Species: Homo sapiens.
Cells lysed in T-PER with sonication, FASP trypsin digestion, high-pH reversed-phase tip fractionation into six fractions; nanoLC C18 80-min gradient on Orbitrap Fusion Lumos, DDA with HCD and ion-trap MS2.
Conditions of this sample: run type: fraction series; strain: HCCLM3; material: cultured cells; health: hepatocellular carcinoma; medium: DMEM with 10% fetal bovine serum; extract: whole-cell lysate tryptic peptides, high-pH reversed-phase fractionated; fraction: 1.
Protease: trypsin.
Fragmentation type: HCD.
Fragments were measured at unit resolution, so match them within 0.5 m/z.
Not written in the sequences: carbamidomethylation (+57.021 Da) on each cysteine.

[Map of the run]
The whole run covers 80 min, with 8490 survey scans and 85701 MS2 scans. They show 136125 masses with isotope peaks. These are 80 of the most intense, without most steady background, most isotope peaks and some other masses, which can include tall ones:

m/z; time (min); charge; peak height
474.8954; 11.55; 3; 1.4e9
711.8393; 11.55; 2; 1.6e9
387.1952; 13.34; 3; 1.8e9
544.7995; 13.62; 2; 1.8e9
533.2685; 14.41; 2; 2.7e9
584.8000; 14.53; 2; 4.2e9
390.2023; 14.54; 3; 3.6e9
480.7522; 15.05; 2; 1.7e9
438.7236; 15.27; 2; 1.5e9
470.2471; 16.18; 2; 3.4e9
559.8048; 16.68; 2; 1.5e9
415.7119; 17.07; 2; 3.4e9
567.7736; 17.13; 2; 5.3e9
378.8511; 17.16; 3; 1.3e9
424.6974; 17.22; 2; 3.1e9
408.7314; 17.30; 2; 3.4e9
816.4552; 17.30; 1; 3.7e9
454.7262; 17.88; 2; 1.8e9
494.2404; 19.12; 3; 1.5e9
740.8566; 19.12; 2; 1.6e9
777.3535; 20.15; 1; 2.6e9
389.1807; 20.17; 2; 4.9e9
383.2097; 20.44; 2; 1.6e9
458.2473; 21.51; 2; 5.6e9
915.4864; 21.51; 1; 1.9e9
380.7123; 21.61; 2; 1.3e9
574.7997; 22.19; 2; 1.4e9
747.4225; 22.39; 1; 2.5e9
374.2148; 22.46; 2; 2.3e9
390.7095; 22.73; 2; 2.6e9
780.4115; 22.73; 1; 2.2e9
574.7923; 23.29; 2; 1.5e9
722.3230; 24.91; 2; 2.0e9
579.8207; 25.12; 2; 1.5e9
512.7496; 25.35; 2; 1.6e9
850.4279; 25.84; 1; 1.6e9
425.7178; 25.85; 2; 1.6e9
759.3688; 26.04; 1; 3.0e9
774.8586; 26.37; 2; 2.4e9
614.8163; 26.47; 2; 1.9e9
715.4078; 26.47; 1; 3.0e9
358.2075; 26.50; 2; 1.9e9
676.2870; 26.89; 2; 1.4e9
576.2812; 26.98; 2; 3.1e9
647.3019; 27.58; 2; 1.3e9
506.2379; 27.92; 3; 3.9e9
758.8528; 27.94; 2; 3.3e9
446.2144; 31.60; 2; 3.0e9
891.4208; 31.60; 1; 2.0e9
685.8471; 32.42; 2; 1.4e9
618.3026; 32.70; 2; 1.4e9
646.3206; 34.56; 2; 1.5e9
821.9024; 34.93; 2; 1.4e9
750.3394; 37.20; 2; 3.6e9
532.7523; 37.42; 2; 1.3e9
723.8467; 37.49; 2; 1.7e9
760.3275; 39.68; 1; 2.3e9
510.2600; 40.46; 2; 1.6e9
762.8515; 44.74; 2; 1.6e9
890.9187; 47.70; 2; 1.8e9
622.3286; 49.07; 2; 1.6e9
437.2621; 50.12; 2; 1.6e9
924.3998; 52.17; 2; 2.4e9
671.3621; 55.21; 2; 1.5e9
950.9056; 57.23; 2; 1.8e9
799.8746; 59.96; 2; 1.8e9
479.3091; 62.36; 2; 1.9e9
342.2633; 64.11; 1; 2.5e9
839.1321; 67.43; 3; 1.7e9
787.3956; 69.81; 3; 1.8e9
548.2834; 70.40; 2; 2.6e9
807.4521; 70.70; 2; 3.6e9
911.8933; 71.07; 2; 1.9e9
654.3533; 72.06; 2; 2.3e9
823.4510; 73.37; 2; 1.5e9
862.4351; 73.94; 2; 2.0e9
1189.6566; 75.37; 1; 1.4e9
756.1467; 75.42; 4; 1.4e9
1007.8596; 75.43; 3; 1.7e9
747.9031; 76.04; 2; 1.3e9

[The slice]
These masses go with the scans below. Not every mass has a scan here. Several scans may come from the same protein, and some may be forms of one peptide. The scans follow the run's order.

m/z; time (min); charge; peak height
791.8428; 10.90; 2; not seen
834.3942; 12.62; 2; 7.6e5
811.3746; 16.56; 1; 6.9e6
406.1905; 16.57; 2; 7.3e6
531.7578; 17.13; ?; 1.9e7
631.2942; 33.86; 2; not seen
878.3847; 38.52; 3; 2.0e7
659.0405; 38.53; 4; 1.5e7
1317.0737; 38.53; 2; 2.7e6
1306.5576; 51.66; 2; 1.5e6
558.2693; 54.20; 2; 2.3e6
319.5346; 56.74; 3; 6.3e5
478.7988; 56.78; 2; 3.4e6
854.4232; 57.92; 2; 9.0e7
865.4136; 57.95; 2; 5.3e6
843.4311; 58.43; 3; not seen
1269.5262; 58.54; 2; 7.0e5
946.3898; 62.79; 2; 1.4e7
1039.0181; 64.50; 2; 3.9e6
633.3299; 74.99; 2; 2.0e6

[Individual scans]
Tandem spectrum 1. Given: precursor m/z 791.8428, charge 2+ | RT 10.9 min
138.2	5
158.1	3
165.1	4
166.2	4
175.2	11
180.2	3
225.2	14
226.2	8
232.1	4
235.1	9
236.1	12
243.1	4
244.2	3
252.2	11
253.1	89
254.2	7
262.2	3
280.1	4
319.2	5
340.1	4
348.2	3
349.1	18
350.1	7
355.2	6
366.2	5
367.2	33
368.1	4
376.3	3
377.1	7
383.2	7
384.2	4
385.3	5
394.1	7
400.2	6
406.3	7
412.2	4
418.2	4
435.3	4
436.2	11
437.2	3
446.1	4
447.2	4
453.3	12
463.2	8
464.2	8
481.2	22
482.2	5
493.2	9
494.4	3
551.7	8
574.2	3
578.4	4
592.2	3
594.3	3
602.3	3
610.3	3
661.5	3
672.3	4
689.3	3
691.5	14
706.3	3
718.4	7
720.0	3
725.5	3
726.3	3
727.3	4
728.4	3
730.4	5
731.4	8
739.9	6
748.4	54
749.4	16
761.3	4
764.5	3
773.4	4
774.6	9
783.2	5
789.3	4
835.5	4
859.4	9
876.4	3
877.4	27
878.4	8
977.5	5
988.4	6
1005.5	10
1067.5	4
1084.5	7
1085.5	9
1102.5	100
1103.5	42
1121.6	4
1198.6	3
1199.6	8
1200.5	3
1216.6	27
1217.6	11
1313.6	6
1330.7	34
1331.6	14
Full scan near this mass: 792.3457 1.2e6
Peptide call: DHNNPQEGPTSSSGR
Confidence: very strong
Alternative assignments: nothing close
Peak annotations: 175.2 y1 | 232.1 y2 | 319.2 y3 | 406.3 y4 | 493.2 y5 | 594.3 y6 | 691.5 y7 | 748.4 y8 | 877.4 y9 | 1005.5 y10 | 1102.5 y11 | 551.7 y11^2 | 1216.6 y12 | 1330.7 y13 | 253.1 b2 | 367.2 b3 | 481.2 b4 | 578.4 b5 | 706.3 b6 | 835.5 b7 | 158.1 y1-NH3 | 730.4 y8-H2O | 731.4 y8-NH3 | 859.4 y9-H2O | 988.4 y10-NH3 | 1084.5 y11-H2O | 1085.5 y11-NH3 | 1198.6 y12-H2O | 1199.6 y12-NH3 | 1313.6 y13-NH3 | 235.1 b2-H2O | 236.1 b2-NH3 | 349.1 b3-H2O | 463.2 b4-H2O | 464.2 b4-NH3 | 689.3 b6-NH3 | 225.2 a2 | 453.3 a4 | 368.1 b3 13C | 482.2 b4 13C | 494.4 y5 13C | 749.4 y8 13C | 878.4 y9 13C | 1103.5 y11 13C | 1200.5 y12-NH3 13C | 1217.6 y12 13C | 1331.6 y13 13C

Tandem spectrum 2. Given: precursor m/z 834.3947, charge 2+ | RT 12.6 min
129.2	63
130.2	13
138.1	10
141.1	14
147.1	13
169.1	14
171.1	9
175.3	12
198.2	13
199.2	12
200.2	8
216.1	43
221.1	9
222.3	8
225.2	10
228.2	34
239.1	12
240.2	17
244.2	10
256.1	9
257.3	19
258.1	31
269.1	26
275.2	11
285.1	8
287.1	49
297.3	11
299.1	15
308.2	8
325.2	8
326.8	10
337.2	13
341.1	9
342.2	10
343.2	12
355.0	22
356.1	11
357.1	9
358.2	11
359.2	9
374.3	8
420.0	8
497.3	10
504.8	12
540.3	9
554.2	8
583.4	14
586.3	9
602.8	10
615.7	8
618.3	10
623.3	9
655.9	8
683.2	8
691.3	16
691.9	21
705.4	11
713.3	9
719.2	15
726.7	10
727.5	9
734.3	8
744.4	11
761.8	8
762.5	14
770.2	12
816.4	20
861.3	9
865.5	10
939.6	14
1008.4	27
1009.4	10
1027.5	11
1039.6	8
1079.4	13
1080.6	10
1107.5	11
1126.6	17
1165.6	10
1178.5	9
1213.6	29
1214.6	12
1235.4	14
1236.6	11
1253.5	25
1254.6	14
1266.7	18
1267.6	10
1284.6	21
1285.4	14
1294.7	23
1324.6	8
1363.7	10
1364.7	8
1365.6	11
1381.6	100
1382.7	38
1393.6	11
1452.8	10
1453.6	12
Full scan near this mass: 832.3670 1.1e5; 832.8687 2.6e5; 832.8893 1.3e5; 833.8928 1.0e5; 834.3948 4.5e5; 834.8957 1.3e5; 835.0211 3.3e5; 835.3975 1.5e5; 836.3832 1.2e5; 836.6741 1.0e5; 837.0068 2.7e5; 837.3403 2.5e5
Peptide call: SKAPASSSSNPEEVQK and a sodium ion in place of a proton (+21.982 Da), position not fixed by the fragments
Confidence: strong
Alternative assignments: nothing close
Peak annotations: 147.1 y1 | 275.2 y2 | 374.3 y3 | 865.5 y7 | 1039.6 y9 | 1126.6 y10 | 1213.6 y11 | 1284.6 y12 | 1381.6 y13 | 1452.8 y14 | 216.1 b2 | 287.1 b3 | 1165.6 b12 | 1294.7 b13 | 1393.6 b14 | 761.8 b15^2 | 129.2 y1-H2O | 257.3 y2-H2O | 258.1 y2-NH3 | 734.3 y6-NH3 | 1363.7 y13-H2O | 198.2 b2-H2O | 269.1 b3-H2O | 1214.6 y11 13C | 1285.4 y12 13C | 1364.7 y13-H2O 13C | 1382.7 y13 13C

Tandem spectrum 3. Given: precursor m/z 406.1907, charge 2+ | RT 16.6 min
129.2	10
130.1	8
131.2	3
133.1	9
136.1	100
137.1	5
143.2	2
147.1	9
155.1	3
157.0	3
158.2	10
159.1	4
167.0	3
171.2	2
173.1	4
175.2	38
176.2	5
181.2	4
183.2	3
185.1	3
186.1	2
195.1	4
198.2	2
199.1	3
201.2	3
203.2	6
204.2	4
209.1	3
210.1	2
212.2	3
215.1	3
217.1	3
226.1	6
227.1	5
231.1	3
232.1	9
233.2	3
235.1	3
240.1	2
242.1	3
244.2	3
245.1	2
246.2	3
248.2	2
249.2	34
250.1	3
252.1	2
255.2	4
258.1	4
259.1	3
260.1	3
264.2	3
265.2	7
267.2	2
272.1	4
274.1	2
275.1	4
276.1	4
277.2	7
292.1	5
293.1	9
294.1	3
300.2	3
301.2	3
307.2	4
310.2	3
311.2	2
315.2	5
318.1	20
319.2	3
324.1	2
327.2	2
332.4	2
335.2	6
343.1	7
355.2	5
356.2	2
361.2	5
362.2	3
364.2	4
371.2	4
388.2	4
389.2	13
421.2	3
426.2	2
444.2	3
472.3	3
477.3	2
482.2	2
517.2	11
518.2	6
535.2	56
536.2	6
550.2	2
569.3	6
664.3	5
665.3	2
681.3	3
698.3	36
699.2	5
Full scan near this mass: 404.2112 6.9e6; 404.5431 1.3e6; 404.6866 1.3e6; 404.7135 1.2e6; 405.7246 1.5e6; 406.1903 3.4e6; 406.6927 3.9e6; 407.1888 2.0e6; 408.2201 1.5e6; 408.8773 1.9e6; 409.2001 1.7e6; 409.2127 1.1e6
Peptide call: LYGCGGGK
Confidence: strong
Alternative assignments: nothing close
Peak annotations: 147.1 y1 | 318.1 y4 | 535.2 y6 | 698.3 y7 | 277.2 b2 | 129.2 y1-H2O | 517.2 y6-H2O | 249.2 a2 | 136.1 Imm-Y | 536.2 y6 13C | 699.2 y7 13C

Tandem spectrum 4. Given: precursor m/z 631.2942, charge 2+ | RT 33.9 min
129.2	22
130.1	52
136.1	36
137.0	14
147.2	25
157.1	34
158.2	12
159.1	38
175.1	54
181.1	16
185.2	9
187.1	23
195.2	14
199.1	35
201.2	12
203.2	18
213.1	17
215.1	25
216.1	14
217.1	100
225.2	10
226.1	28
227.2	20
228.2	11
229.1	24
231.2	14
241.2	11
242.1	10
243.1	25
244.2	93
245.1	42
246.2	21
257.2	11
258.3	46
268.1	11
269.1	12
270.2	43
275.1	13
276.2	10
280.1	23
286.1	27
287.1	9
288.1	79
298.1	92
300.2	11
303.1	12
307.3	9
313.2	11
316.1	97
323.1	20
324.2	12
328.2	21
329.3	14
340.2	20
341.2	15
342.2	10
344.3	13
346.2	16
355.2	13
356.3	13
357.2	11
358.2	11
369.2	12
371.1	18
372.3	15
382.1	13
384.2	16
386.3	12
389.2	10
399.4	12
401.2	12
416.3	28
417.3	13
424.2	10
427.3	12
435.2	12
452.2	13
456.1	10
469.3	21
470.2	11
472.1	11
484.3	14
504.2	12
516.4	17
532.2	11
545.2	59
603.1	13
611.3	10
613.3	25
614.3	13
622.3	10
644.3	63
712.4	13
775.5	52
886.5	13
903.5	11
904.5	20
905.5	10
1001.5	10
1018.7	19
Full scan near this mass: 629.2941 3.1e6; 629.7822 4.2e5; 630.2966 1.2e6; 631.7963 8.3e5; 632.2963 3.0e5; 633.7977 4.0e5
Peptide call: ENNEMVELQR
Confidence: very strong
Alternative assignments: nothing close
Peak annotations: 175.1 y1 | 303.1 y2 | 416.3 y3 | 545.2 y4 | 644.3 y5 | 775.5 y6 | 904.5 y7 | 1018.7 y8 | 244.2 b2 | 358.2 b3 | 157.1 y1-H2O | 226.1 b2-H2O | 340.2 b3-H2O | 469.3 b4-H2O | 622.3 parent-H2O^2 | 905.5 y7 13C

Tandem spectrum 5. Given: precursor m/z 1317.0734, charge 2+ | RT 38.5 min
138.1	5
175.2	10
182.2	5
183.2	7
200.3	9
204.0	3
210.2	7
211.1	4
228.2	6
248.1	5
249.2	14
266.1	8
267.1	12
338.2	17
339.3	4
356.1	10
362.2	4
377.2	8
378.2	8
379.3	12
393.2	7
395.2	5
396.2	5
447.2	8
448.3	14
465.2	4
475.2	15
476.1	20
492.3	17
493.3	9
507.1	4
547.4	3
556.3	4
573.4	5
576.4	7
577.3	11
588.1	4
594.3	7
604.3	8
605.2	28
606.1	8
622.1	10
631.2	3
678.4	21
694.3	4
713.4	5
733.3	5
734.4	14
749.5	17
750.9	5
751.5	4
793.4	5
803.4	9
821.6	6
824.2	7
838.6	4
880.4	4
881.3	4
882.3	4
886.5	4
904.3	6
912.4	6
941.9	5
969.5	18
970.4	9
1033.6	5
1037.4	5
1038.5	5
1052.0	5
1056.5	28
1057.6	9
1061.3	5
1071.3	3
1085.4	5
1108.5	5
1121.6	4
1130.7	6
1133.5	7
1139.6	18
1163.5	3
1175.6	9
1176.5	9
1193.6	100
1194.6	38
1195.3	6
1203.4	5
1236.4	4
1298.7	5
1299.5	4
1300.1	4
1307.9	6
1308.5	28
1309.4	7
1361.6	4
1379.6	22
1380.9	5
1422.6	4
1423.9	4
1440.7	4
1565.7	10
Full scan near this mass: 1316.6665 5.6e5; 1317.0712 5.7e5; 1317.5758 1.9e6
Peptide call: QVQHEESTEGEADHSGYAGELGFR
Confidence: very strong
Alternative assignments: nothing close
Peak annotations: 175.2 y1 | 379.3 y3 | 492.3 y4 | 678.4 y6 | 749.5 y7 | 912.4 y8 | 969.5 y9 | 1056.5 y10 | 1193.6 y11 | 1379.6 y13 | 1565.7 y15 | 941.9 y18^2 | 1139.6 y21^2 | 228.2 b2 | 356.1 b3 | 493.3 b4 | 1440.7 b13 | 362.2 y3-NH3 | 1175.6 y11-H2O | 1361.6 y13-H2O | 210.2 b2-H2O | 338.2 b3-H2O | 476.1 b4-NH3 | 605.2 b5-NH3 | 733.3 b6-H2O | 734.4 b6-NH3 | 1108.5 b10-NH3 | 1422.6 b13-H2O | 200.3 a2 | 465.2 a4 | 594.3 a5 | 475.2 b4-H2O or y4-NH3 | 604.3 b5-H2O or y5-NH3 | 606.1 b5-NH3 13C | 970.4 y9 13C | 1057.6 y10 13C | 1194.6 y11 13C

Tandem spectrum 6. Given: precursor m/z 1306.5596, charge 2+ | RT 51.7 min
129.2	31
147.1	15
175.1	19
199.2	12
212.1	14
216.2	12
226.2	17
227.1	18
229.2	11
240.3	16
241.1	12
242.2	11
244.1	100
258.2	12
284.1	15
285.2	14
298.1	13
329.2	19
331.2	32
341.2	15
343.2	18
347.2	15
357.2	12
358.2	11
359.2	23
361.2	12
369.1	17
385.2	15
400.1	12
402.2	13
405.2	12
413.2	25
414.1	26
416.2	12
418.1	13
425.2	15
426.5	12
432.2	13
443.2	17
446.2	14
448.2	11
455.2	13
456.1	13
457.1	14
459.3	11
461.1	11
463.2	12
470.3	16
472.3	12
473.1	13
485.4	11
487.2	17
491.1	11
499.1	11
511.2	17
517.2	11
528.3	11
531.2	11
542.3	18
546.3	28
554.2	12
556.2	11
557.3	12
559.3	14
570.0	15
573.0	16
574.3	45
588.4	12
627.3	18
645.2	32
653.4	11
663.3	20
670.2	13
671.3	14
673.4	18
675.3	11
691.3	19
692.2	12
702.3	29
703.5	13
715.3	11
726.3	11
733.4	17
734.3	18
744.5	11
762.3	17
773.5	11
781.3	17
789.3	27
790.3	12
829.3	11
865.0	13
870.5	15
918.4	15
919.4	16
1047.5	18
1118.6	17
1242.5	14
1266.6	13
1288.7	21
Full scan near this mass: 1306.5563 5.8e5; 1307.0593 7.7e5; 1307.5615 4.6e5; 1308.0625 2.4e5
Peptide call: ATGSDSSGVIDLTMDDEESGASQDPK
Confidence: very strong
Alternative assignments: nothing close
Peak annotations: 147.1 y1 | 244.1 y2 | 359.2 y3 | 487.2 y4 | 574.3 y5 | 702.3 y7 | 789.3 y8 | 918.4 y9 | 1047.5 y10 | 432.2 b5 | 663.3 b8 | 762.3 b9 | 227.1 y2-NH3 | 470.3 y4-NH3 | 557.3 y5-NH3 | 627.3 y6-H2O | 212.1 b3-H2O | 414.1 b5-H2O | 734.3 a9 | 645.2 y6 or b8-H2O | 703.5 y7 13C | 790.3 y8 13C

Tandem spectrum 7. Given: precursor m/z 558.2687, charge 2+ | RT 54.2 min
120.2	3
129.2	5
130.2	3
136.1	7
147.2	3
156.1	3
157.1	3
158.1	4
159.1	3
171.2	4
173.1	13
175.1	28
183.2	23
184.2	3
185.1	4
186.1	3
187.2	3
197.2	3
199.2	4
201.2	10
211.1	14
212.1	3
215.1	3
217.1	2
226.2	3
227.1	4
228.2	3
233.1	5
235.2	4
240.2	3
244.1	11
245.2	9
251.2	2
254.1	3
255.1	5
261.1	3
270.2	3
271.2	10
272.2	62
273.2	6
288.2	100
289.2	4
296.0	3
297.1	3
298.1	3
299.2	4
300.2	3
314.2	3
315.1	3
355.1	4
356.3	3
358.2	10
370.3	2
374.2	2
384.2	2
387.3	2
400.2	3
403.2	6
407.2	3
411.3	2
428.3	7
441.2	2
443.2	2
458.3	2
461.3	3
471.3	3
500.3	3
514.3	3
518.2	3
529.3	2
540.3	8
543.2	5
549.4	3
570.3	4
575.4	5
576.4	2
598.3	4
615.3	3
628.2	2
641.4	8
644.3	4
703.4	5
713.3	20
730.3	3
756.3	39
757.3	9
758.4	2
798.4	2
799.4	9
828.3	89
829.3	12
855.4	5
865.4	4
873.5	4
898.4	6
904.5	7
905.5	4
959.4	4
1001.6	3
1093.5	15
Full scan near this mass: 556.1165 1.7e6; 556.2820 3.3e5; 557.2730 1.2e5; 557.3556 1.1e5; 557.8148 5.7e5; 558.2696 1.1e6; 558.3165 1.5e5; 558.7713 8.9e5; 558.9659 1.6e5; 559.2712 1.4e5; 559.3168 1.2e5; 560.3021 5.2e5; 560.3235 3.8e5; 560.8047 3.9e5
Peptide call: SLVFEDDLR with a sodium ion in place of a proton (+21.982 Da) (unlocalised)
Confidence: strong
Alternative assignments: nothing close
Peak annotations: 175.1 y1 | 288.2 y2 | 403.2 y3 | 518.2 y4 | 201.2 b2 | 598.3 b5 | 713.3 b6 | 828.3 b7 | 158.1 y1-NH3 | 271.2 y2-NH3 | 500.3 y4-H2O | 799.4 y6-NH3 | 898.4 y7-NH3 | 183.2 b2-H2O | 173.1 a2 | 272.2 a3 | 829.3 b7 13C

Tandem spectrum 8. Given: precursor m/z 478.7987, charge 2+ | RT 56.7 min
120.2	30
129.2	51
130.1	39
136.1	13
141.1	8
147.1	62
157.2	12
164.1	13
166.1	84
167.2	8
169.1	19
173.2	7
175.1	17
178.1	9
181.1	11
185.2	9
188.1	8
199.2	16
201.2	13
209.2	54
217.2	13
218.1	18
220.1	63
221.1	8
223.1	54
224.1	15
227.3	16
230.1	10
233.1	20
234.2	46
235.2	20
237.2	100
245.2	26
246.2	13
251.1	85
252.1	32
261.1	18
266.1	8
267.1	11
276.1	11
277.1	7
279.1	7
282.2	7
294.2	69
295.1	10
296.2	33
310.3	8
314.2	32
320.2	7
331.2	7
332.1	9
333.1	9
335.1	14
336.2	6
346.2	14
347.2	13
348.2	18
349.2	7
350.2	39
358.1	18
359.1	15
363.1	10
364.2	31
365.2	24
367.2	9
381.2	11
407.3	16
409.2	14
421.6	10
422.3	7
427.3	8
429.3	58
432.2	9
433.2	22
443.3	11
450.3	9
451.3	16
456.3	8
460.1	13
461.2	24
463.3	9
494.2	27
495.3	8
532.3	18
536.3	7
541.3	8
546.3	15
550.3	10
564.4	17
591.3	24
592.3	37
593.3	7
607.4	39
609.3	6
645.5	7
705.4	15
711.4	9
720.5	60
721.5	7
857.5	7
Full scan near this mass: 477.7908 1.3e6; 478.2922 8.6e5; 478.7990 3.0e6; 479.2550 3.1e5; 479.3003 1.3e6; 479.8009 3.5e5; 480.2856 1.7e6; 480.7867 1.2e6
Peptide call: VHLLSLFK
Confidence: very strong
Alternative assignments: nothing close
Peak annotations: 147.1 y1 | 294.2 y2 | 407.3 y3 | 494.2 y4 | 607.4 y5 | 720.5 y6 | 857.5 y7 | 429.3 y7^2 | 237.2 b2 | 350.2 b3 | 463.3 b4 | 550.3 b5 | 129.2 y1-H2O | 276.1 y2-H2O | 532.3 b5-H2O | 645.5 b6-H2O | 209.2 a2 | 120.2 Imm-F | 495.3 y4 13C | 721.5 y6 13C

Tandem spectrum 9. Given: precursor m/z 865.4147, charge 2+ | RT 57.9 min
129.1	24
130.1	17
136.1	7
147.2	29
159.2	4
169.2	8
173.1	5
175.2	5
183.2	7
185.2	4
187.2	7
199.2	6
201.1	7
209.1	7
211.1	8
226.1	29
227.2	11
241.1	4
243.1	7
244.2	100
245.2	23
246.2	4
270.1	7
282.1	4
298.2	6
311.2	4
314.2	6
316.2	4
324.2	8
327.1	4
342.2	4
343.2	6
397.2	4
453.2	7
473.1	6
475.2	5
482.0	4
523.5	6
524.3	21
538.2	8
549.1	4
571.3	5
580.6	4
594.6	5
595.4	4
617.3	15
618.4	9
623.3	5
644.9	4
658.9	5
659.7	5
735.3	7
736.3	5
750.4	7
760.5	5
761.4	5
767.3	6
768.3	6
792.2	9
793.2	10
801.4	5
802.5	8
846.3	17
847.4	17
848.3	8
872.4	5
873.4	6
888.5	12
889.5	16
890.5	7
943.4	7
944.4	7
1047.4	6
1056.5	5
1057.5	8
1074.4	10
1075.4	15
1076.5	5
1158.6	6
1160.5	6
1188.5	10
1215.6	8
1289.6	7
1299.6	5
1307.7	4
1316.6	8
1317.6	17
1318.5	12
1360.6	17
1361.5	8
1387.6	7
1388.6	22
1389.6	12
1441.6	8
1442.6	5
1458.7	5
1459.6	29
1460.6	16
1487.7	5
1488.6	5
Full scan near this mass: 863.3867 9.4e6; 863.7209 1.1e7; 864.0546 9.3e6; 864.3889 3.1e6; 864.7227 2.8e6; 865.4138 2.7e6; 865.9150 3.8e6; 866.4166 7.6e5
Peptide call: EGEEAGPGDPLLEAVPK + a sodium ion in place of a proton (+21.982 Da) (site open)
Confidence: strong
Alternative assignments: nothing close
Peak annotations: 147.2 y1 | 244.2 y2 | 343.2 y3 | 187.2 b2 | 316.2 b3 | 538.2 b5 | 1074.4 b11 | 1316.6 b13 | 1387.6 b14 | 129.1 y1-H2O | 226.1 y2-H2O | 397.2 y4-NH3 | 169.2 b2-H2O | 298.2 b3-H2O | 846.3 b9-H2O | 943.4 b10-H2O | 1056.5 b11-H2O | 159.2 a2

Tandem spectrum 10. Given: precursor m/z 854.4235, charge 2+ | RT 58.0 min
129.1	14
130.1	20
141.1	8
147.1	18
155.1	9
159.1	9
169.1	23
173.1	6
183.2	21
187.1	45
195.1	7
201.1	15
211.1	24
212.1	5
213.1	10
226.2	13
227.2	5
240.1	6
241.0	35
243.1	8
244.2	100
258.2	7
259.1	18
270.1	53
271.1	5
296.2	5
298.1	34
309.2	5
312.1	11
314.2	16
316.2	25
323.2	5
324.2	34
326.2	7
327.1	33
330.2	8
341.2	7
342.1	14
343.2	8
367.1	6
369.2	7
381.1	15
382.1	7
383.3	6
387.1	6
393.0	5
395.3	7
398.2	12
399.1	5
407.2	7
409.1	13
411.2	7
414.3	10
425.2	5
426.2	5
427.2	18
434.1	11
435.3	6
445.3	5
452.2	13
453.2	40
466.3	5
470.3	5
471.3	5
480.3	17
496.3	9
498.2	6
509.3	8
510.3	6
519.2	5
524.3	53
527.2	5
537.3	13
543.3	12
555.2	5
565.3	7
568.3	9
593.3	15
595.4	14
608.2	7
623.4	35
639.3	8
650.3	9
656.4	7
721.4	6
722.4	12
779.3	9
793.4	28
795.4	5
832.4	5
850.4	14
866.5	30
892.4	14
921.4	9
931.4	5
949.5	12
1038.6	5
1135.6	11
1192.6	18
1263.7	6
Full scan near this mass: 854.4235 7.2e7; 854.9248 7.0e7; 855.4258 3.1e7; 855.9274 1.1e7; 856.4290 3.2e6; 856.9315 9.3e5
Against scan 9, the neutral mass is about 21.98 Da lighter. The peaks in common include that scan's b2, b3, y1, y2 and y3.
Peptide call: EGEEAGPGDPLLEAVPK
Confidence: very strong
Alternative assignments: nothing close
Peak annotations: 147.1 y1 | 244.2 y2 | 343.2 y3 | 414.3 y4 | 543.3 y5 | 656.4 y6 | 866.5 y8 | 434.1 y8^2 | 1038.6 y10 | 1135.6 y11 | 568.3 y11^2 | 1192.6 y12 | 1263.7 y13 | 187.1 b2 | 316.2 b3 | 445.3 b4 | 129.1 y1-H2O | 130.1 y1-NH3 | 226.2 y2-H2O | 326.2 y3-NH3 | 623.4 y13-H2O^2 | 169.1 b2-H2O | 298.1 b3-H2O | 427.2 b4-H2O | 498.2 b5-H2O | 555.2 b6-H2O | 921.4 b10-H2O | 159.1 a2

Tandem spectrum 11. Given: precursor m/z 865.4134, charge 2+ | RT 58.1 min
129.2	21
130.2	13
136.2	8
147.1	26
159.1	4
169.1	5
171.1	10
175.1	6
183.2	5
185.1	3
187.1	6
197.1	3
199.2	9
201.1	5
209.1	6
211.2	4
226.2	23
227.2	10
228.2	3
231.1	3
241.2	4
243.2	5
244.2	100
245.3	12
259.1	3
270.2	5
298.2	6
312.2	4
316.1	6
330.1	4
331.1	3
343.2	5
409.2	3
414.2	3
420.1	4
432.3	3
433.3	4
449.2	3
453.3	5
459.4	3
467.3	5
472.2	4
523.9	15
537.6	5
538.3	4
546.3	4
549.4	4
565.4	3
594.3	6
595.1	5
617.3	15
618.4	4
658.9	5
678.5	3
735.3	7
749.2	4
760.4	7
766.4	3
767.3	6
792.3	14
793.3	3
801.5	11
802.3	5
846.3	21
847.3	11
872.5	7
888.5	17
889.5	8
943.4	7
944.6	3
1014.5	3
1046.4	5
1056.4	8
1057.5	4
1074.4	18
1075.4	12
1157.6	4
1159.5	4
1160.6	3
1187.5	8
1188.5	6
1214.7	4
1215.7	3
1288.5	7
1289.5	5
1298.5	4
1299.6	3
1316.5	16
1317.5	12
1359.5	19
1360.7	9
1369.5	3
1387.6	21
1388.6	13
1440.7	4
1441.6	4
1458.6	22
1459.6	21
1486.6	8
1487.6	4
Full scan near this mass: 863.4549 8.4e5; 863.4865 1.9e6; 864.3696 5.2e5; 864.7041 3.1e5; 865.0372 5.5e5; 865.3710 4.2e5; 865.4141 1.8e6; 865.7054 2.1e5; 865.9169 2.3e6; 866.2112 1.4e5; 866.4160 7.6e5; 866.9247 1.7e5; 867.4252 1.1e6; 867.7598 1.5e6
Same precursor as scan 9 and at about the same time. Recurring here: that scan's b3, b5, b11, b13, b14, y1, y2 and y3.
Peptide call: EGEEAGPGDPLLEAVPK + a sodium ion in place of a proton (+21.982 Da) (site open)
Confidence: strong
Alternative assignments: nothing close
Peak annotations: 147.1 y1 | 244.2 y2 | 343.2 y3 | 414.2 y4 | 187.1 b2 | 316.1 b3 | 467.3 b4 | 538.3 b5 | 749.2 b8 | 1074.4 b11 | 1187.5 b12 | 1316.5 b13 | 1387.6 b14 | 1486.6 b15 | 129.2 y1-H2O | 226.2 y2-H2O | 169.1 b2-H2O | 298.2 b3-H2O | 449.2 b4-H2O | 846.3 b9-H2O | 943.4 b10-H2O | 1056.4 b11-H2O | 1298.5 b13-H2O | 1369.5 b14-H2O | 159.1 a2 | 1046.4 a11 | 1159.5 a12 | 1458.6 a15 | 847.3 b9-H2O 13C | 944.6 b10-H2O 13C | 1057.5 b11-H2O 13C | 1075.4 b11 13C | 1188.5 b12 13C | 1299.6 b13-H2O 13C | 1317.5 b13 13C | 1388.6 b14 13C | 1487.6 b15 13C

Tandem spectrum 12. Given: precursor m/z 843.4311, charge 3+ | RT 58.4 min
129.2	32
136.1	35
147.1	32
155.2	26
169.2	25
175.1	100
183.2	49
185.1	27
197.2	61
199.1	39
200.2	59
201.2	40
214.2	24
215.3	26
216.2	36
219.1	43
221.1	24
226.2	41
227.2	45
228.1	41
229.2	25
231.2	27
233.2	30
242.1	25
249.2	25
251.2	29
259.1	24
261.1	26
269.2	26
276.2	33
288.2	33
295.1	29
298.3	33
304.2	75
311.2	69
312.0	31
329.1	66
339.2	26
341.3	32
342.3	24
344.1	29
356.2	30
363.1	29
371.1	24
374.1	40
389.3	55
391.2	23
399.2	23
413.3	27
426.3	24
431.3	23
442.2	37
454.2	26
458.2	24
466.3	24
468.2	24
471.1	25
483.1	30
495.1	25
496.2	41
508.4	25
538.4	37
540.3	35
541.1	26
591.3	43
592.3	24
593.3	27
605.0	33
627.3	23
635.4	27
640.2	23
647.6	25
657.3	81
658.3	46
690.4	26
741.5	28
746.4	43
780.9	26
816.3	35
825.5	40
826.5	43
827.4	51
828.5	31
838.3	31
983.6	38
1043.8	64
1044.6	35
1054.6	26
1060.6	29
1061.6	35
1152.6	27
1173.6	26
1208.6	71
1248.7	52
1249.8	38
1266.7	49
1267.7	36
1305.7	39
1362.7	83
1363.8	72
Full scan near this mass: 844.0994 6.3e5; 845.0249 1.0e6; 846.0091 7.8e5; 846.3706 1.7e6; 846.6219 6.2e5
Peptide call: LSQLPPSSSHMGGPPAGVGLPWAQR isolated at M+1
Confidence: very strong
Alternative assignments: nothing close
Peak annotations: 175.1 y1 | 374.1 y3 | 657.3 y5 | 827.4 y7 | 983.6 y9 | 1054.6 y10 | 1248.7 y12 | 1305.7 y13 | 1362.7 y14 | 816.3 y16^2 | 1043.8 y21^2 | 329.1 b3 | 442.2 b4 | 356.2 y3-H2O | 311.2 b3-H2O | 828.5 y7 13C | 1249.8 y12 13C | 1363.8 y14 13C

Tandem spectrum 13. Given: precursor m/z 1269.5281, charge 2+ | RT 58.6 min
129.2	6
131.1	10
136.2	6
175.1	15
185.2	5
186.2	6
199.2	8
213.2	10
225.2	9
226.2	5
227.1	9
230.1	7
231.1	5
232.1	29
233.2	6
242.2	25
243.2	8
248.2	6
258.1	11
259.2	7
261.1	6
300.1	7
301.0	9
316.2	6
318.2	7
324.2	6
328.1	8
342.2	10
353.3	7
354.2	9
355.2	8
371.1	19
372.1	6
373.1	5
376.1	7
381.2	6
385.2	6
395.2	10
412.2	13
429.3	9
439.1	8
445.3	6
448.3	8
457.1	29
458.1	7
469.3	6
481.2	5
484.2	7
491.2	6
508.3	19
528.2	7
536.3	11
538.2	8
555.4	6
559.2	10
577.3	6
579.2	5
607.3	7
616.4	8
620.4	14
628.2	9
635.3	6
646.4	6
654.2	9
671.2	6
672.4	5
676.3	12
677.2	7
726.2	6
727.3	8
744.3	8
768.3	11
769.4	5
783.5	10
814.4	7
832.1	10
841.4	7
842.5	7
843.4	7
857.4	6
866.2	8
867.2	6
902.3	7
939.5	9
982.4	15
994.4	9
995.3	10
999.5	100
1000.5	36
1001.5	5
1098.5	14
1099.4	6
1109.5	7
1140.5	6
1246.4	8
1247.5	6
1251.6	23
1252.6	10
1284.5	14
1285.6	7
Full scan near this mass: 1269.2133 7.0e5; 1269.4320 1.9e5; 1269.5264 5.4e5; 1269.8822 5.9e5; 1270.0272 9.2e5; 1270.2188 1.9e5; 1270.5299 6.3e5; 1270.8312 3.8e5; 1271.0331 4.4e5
Peptide call: YPEDDPDYCVWVPPEGQSGDGR
Confidence: very strong
Alternative assignments: nothing close
Peak annotations: 175.1 y1 | 232.1 y2 | 491.2 y5 | 676.3 y7 | 902.3 y9 | 999.5 y10 | 1098.5 y11 | 1284.5 y12 | 261.1 b2 | 995.3 b8 | 982.4 y10-NH3 | 814.4 b7-H2O | 1000.5 y10 13C | 1099.4 y11 13C | 1285.6 y12 13C

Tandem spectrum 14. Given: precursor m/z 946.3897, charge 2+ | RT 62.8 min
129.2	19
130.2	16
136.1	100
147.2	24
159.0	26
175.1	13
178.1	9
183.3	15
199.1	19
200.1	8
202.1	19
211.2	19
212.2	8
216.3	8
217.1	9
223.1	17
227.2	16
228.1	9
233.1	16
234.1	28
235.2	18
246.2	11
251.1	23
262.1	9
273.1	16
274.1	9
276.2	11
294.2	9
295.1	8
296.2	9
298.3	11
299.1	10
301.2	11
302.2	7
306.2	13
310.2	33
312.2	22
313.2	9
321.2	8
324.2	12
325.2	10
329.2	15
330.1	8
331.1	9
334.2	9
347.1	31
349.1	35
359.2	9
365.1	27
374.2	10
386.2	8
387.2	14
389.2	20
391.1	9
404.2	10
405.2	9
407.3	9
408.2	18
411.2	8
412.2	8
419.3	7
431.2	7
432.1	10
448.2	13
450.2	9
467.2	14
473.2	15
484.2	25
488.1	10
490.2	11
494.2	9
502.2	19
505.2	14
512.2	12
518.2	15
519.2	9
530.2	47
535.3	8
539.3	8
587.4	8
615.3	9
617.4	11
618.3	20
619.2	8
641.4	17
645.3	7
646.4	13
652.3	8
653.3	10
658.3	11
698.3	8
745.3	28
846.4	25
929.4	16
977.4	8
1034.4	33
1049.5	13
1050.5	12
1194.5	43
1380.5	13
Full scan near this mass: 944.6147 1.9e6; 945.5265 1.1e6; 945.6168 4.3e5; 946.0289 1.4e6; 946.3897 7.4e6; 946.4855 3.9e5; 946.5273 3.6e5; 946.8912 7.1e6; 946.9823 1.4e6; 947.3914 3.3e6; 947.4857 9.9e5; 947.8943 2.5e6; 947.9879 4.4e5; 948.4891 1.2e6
Peptide call: YSNFWCGMTSQGYYK
Confidence: very strong
Alternative assignments: nothing close
Peak annotations: 147.2 y1 | 310.2 y2 | 473.2 y3 | 530.2 y4 | 658.3 y5 | 745.3 y6 | 846.4 y7 | 977.4 y8 | 1034.4 y9 | 1194.5 y10 | 1380.5 y11 | 251.1 b2 | 365.1 b3 | 512.2 b4 | 698.3 b5 | 233.1 b2-H2O | 347.1 b3-H2O | 494.2 b4-H2O | 223.1 a2 | 484.2 a4 | 159.0 Imm-W

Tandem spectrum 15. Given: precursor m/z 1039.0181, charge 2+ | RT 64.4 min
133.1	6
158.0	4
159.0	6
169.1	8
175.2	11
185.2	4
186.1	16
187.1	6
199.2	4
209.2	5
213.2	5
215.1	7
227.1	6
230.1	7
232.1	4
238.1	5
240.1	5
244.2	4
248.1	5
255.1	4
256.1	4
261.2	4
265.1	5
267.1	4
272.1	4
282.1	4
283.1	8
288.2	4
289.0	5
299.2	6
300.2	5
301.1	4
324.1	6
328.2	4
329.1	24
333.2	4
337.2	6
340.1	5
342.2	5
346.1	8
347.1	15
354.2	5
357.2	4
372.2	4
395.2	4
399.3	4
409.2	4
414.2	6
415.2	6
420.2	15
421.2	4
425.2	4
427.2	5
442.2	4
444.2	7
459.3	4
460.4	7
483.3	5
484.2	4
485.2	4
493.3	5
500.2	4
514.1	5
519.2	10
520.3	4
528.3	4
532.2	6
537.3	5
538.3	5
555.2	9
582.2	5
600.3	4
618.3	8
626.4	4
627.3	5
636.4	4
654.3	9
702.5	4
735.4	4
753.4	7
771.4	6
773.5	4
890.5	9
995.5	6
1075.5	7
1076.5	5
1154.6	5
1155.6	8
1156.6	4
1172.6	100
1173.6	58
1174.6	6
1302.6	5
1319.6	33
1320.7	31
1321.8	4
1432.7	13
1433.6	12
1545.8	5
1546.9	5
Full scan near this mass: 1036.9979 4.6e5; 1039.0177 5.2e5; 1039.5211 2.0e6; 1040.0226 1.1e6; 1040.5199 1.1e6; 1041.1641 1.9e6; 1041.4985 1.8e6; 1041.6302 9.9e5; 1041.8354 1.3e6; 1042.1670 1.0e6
Peptide call: GQCSVLLFPGQGSQVVGMGR
Confidence: very strong
Alternative assignments: nothing close
Peak annotations: 175.2 y1 | 232.1 y2 | 420.2 y4 | 519.2 y5 | 618.3 y6 | 890.5 y9 | 1075.5 y11 | 1172.6 y12 | 1319.6 y13 | 1432.7 y14 | 1545.8 y15 | 186.1 b2 | 346.1 b3 | 532.2 b5 | 215.1 y2-NH3 | 600.3 y6-H2O | 1154.6 y12-H2O | 1155.6 y12-NH3 | 1302.6 y13-NH3 | 169.1 b2-NH3 | 329.1 b3-NH3 | 415.2 b4-H2O | 514.1 b5-H2O | 627.3 b6-H2O | 421.2 y4 13C | 520.3 y5 13C | 1076.5 y11 13C | 1156.6 y12-NH3 13C | 1173.6 y12 13C | 1320.7 y13 13C | 1433.6 y14 13C | 1546.9 y15 13C

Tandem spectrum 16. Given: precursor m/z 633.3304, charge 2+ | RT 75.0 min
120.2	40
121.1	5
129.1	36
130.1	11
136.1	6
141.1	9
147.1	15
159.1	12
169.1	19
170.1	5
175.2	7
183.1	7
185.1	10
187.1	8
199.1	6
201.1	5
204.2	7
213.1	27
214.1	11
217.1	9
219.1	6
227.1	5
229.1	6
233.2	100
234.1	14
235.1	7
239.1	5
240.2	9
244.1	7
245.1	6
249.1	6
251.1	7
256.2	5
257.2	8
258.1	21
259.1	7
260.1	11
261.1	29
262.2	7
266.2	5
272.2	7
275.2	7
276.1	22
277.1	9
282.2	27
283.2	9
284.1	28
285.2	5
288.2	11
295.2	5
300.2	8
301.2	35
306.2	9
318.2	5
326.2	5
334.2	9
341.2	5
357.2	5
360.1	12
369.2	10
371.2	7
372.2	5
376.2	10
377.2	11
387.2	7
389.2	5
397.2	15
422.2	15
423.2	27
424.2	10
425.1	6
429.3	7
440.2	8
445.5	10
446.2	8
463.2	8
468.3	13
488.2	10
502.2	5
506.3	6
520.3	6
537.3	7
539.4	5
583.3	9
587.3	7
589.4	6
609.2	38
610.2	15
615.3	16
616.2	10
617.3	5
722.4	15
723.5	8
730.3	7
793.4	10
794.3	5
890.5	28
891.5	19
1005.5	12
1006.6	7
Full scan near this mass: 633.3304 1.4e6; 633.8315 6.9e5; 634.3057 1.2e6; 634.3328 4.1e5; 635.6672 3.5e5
Peptide call: FLDPAIWFEK
Confidence: very strong
Alternative assignments: nothing close
Peak annotations: 147.1 y1 | 276.1 y2 | 423.2 y3 | 609.2 y4 | 722.4 y5 | 793.4 y6 | 397.2 y6^2 | 890.5 y7 | 1005.5 y8 | 261.1 b2 | 376.2 b3 | 129.1 y1-H2O | 258.1 y2-H2O | 233.2 a2 | 159.1 Imm-W | 424.2 y3 13C | 610.2 y4 13C | 723.5 y5 13C | 794.3 y6 13C | 891.5 y7 13C | 1006.6 y8 13C

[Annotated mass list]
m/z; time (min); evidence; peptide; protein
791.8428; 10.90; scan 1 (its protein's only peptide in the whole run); DHNNPQEGPTSSSGR; RNASEL (rests on one peptide)
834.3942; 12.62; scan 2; SKAPASSSSNPEEVQK and a sodium ion in place of a proton (+21.982 Da), position not fixed by the fragments; SLC4A1AP
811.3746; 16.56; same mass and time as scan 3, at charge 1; LYGCGGGK; ATM
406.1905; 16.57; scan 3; LYGCGGGK; ATM
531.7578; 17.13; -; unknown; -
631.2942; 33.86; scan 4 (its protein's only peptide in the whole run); ENNEMVELQR; BICD1 (rests on one peptide)
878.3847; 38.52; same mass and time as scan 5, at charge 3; QVQHEESTEGEADHSGYAGELGFR; UFD1
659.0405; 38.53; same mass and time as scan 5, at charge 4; QVQHEESTEGEADHSGYAGELGFR; UFD1
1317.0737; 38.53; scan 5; QVQHEESTEGEADHSGYAGELGFR; UFD1
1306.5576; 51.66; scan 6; ATGSDSSGVIDLTMDDEESGASQDPK; ATF7IP
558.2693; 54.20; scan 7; SLVFEDDLR plus a sodium ion in place of a proton (+21.982 Da), site not determined; COLGALT1
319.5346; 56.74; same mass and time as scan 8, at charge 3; VHLLSLFK; SCIN
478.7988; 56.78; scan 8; VHLLSLFK; SCIN
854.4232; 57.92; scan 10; EGEEAGPGDPLLEAVPK; CDC37
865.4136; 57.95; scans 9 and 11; EGEEAGPGDPLLEAVPK plus a sodium ion in place of a proton (+21.982 Da), site not determined; CDC37
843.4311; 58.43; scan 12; LSQLPPSSSHMGGPPAGVGLPWAQR isolated at M+1; IQSEC2
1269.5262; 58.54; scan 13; YPEDDPDYCVWVPPEGQSGDGR; SLC4A1AP
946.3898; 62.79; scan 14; YSNFWCGMTSQGYYK; COLGALT1
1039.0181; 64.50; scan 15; GQCSVLLFPGQGSQVVGMGR; MCAT
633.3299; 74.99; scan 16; FLDPAIWFEK; ATM

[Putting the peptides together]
- Scans 2 and 13: 2 peptides of Kanadaptin (SLC4A1AP, Q9BWU0). These scans cover residues 33-48 and 712-733 of its 742 residues.
- Scans 3 and 16: 2 peptides of Serine-protein kinase ATM (ATM, Q13315). These scans cover residues 2018-2025 and 2839-2848 of its 3056 residues.
- Scans 7 and 14: 2 peptides of Procollagen galactosyltransferase 1 (COLGALT1, Q8NBJ5). These scans cover residues 198-212 and 431-439 of its 622 residues.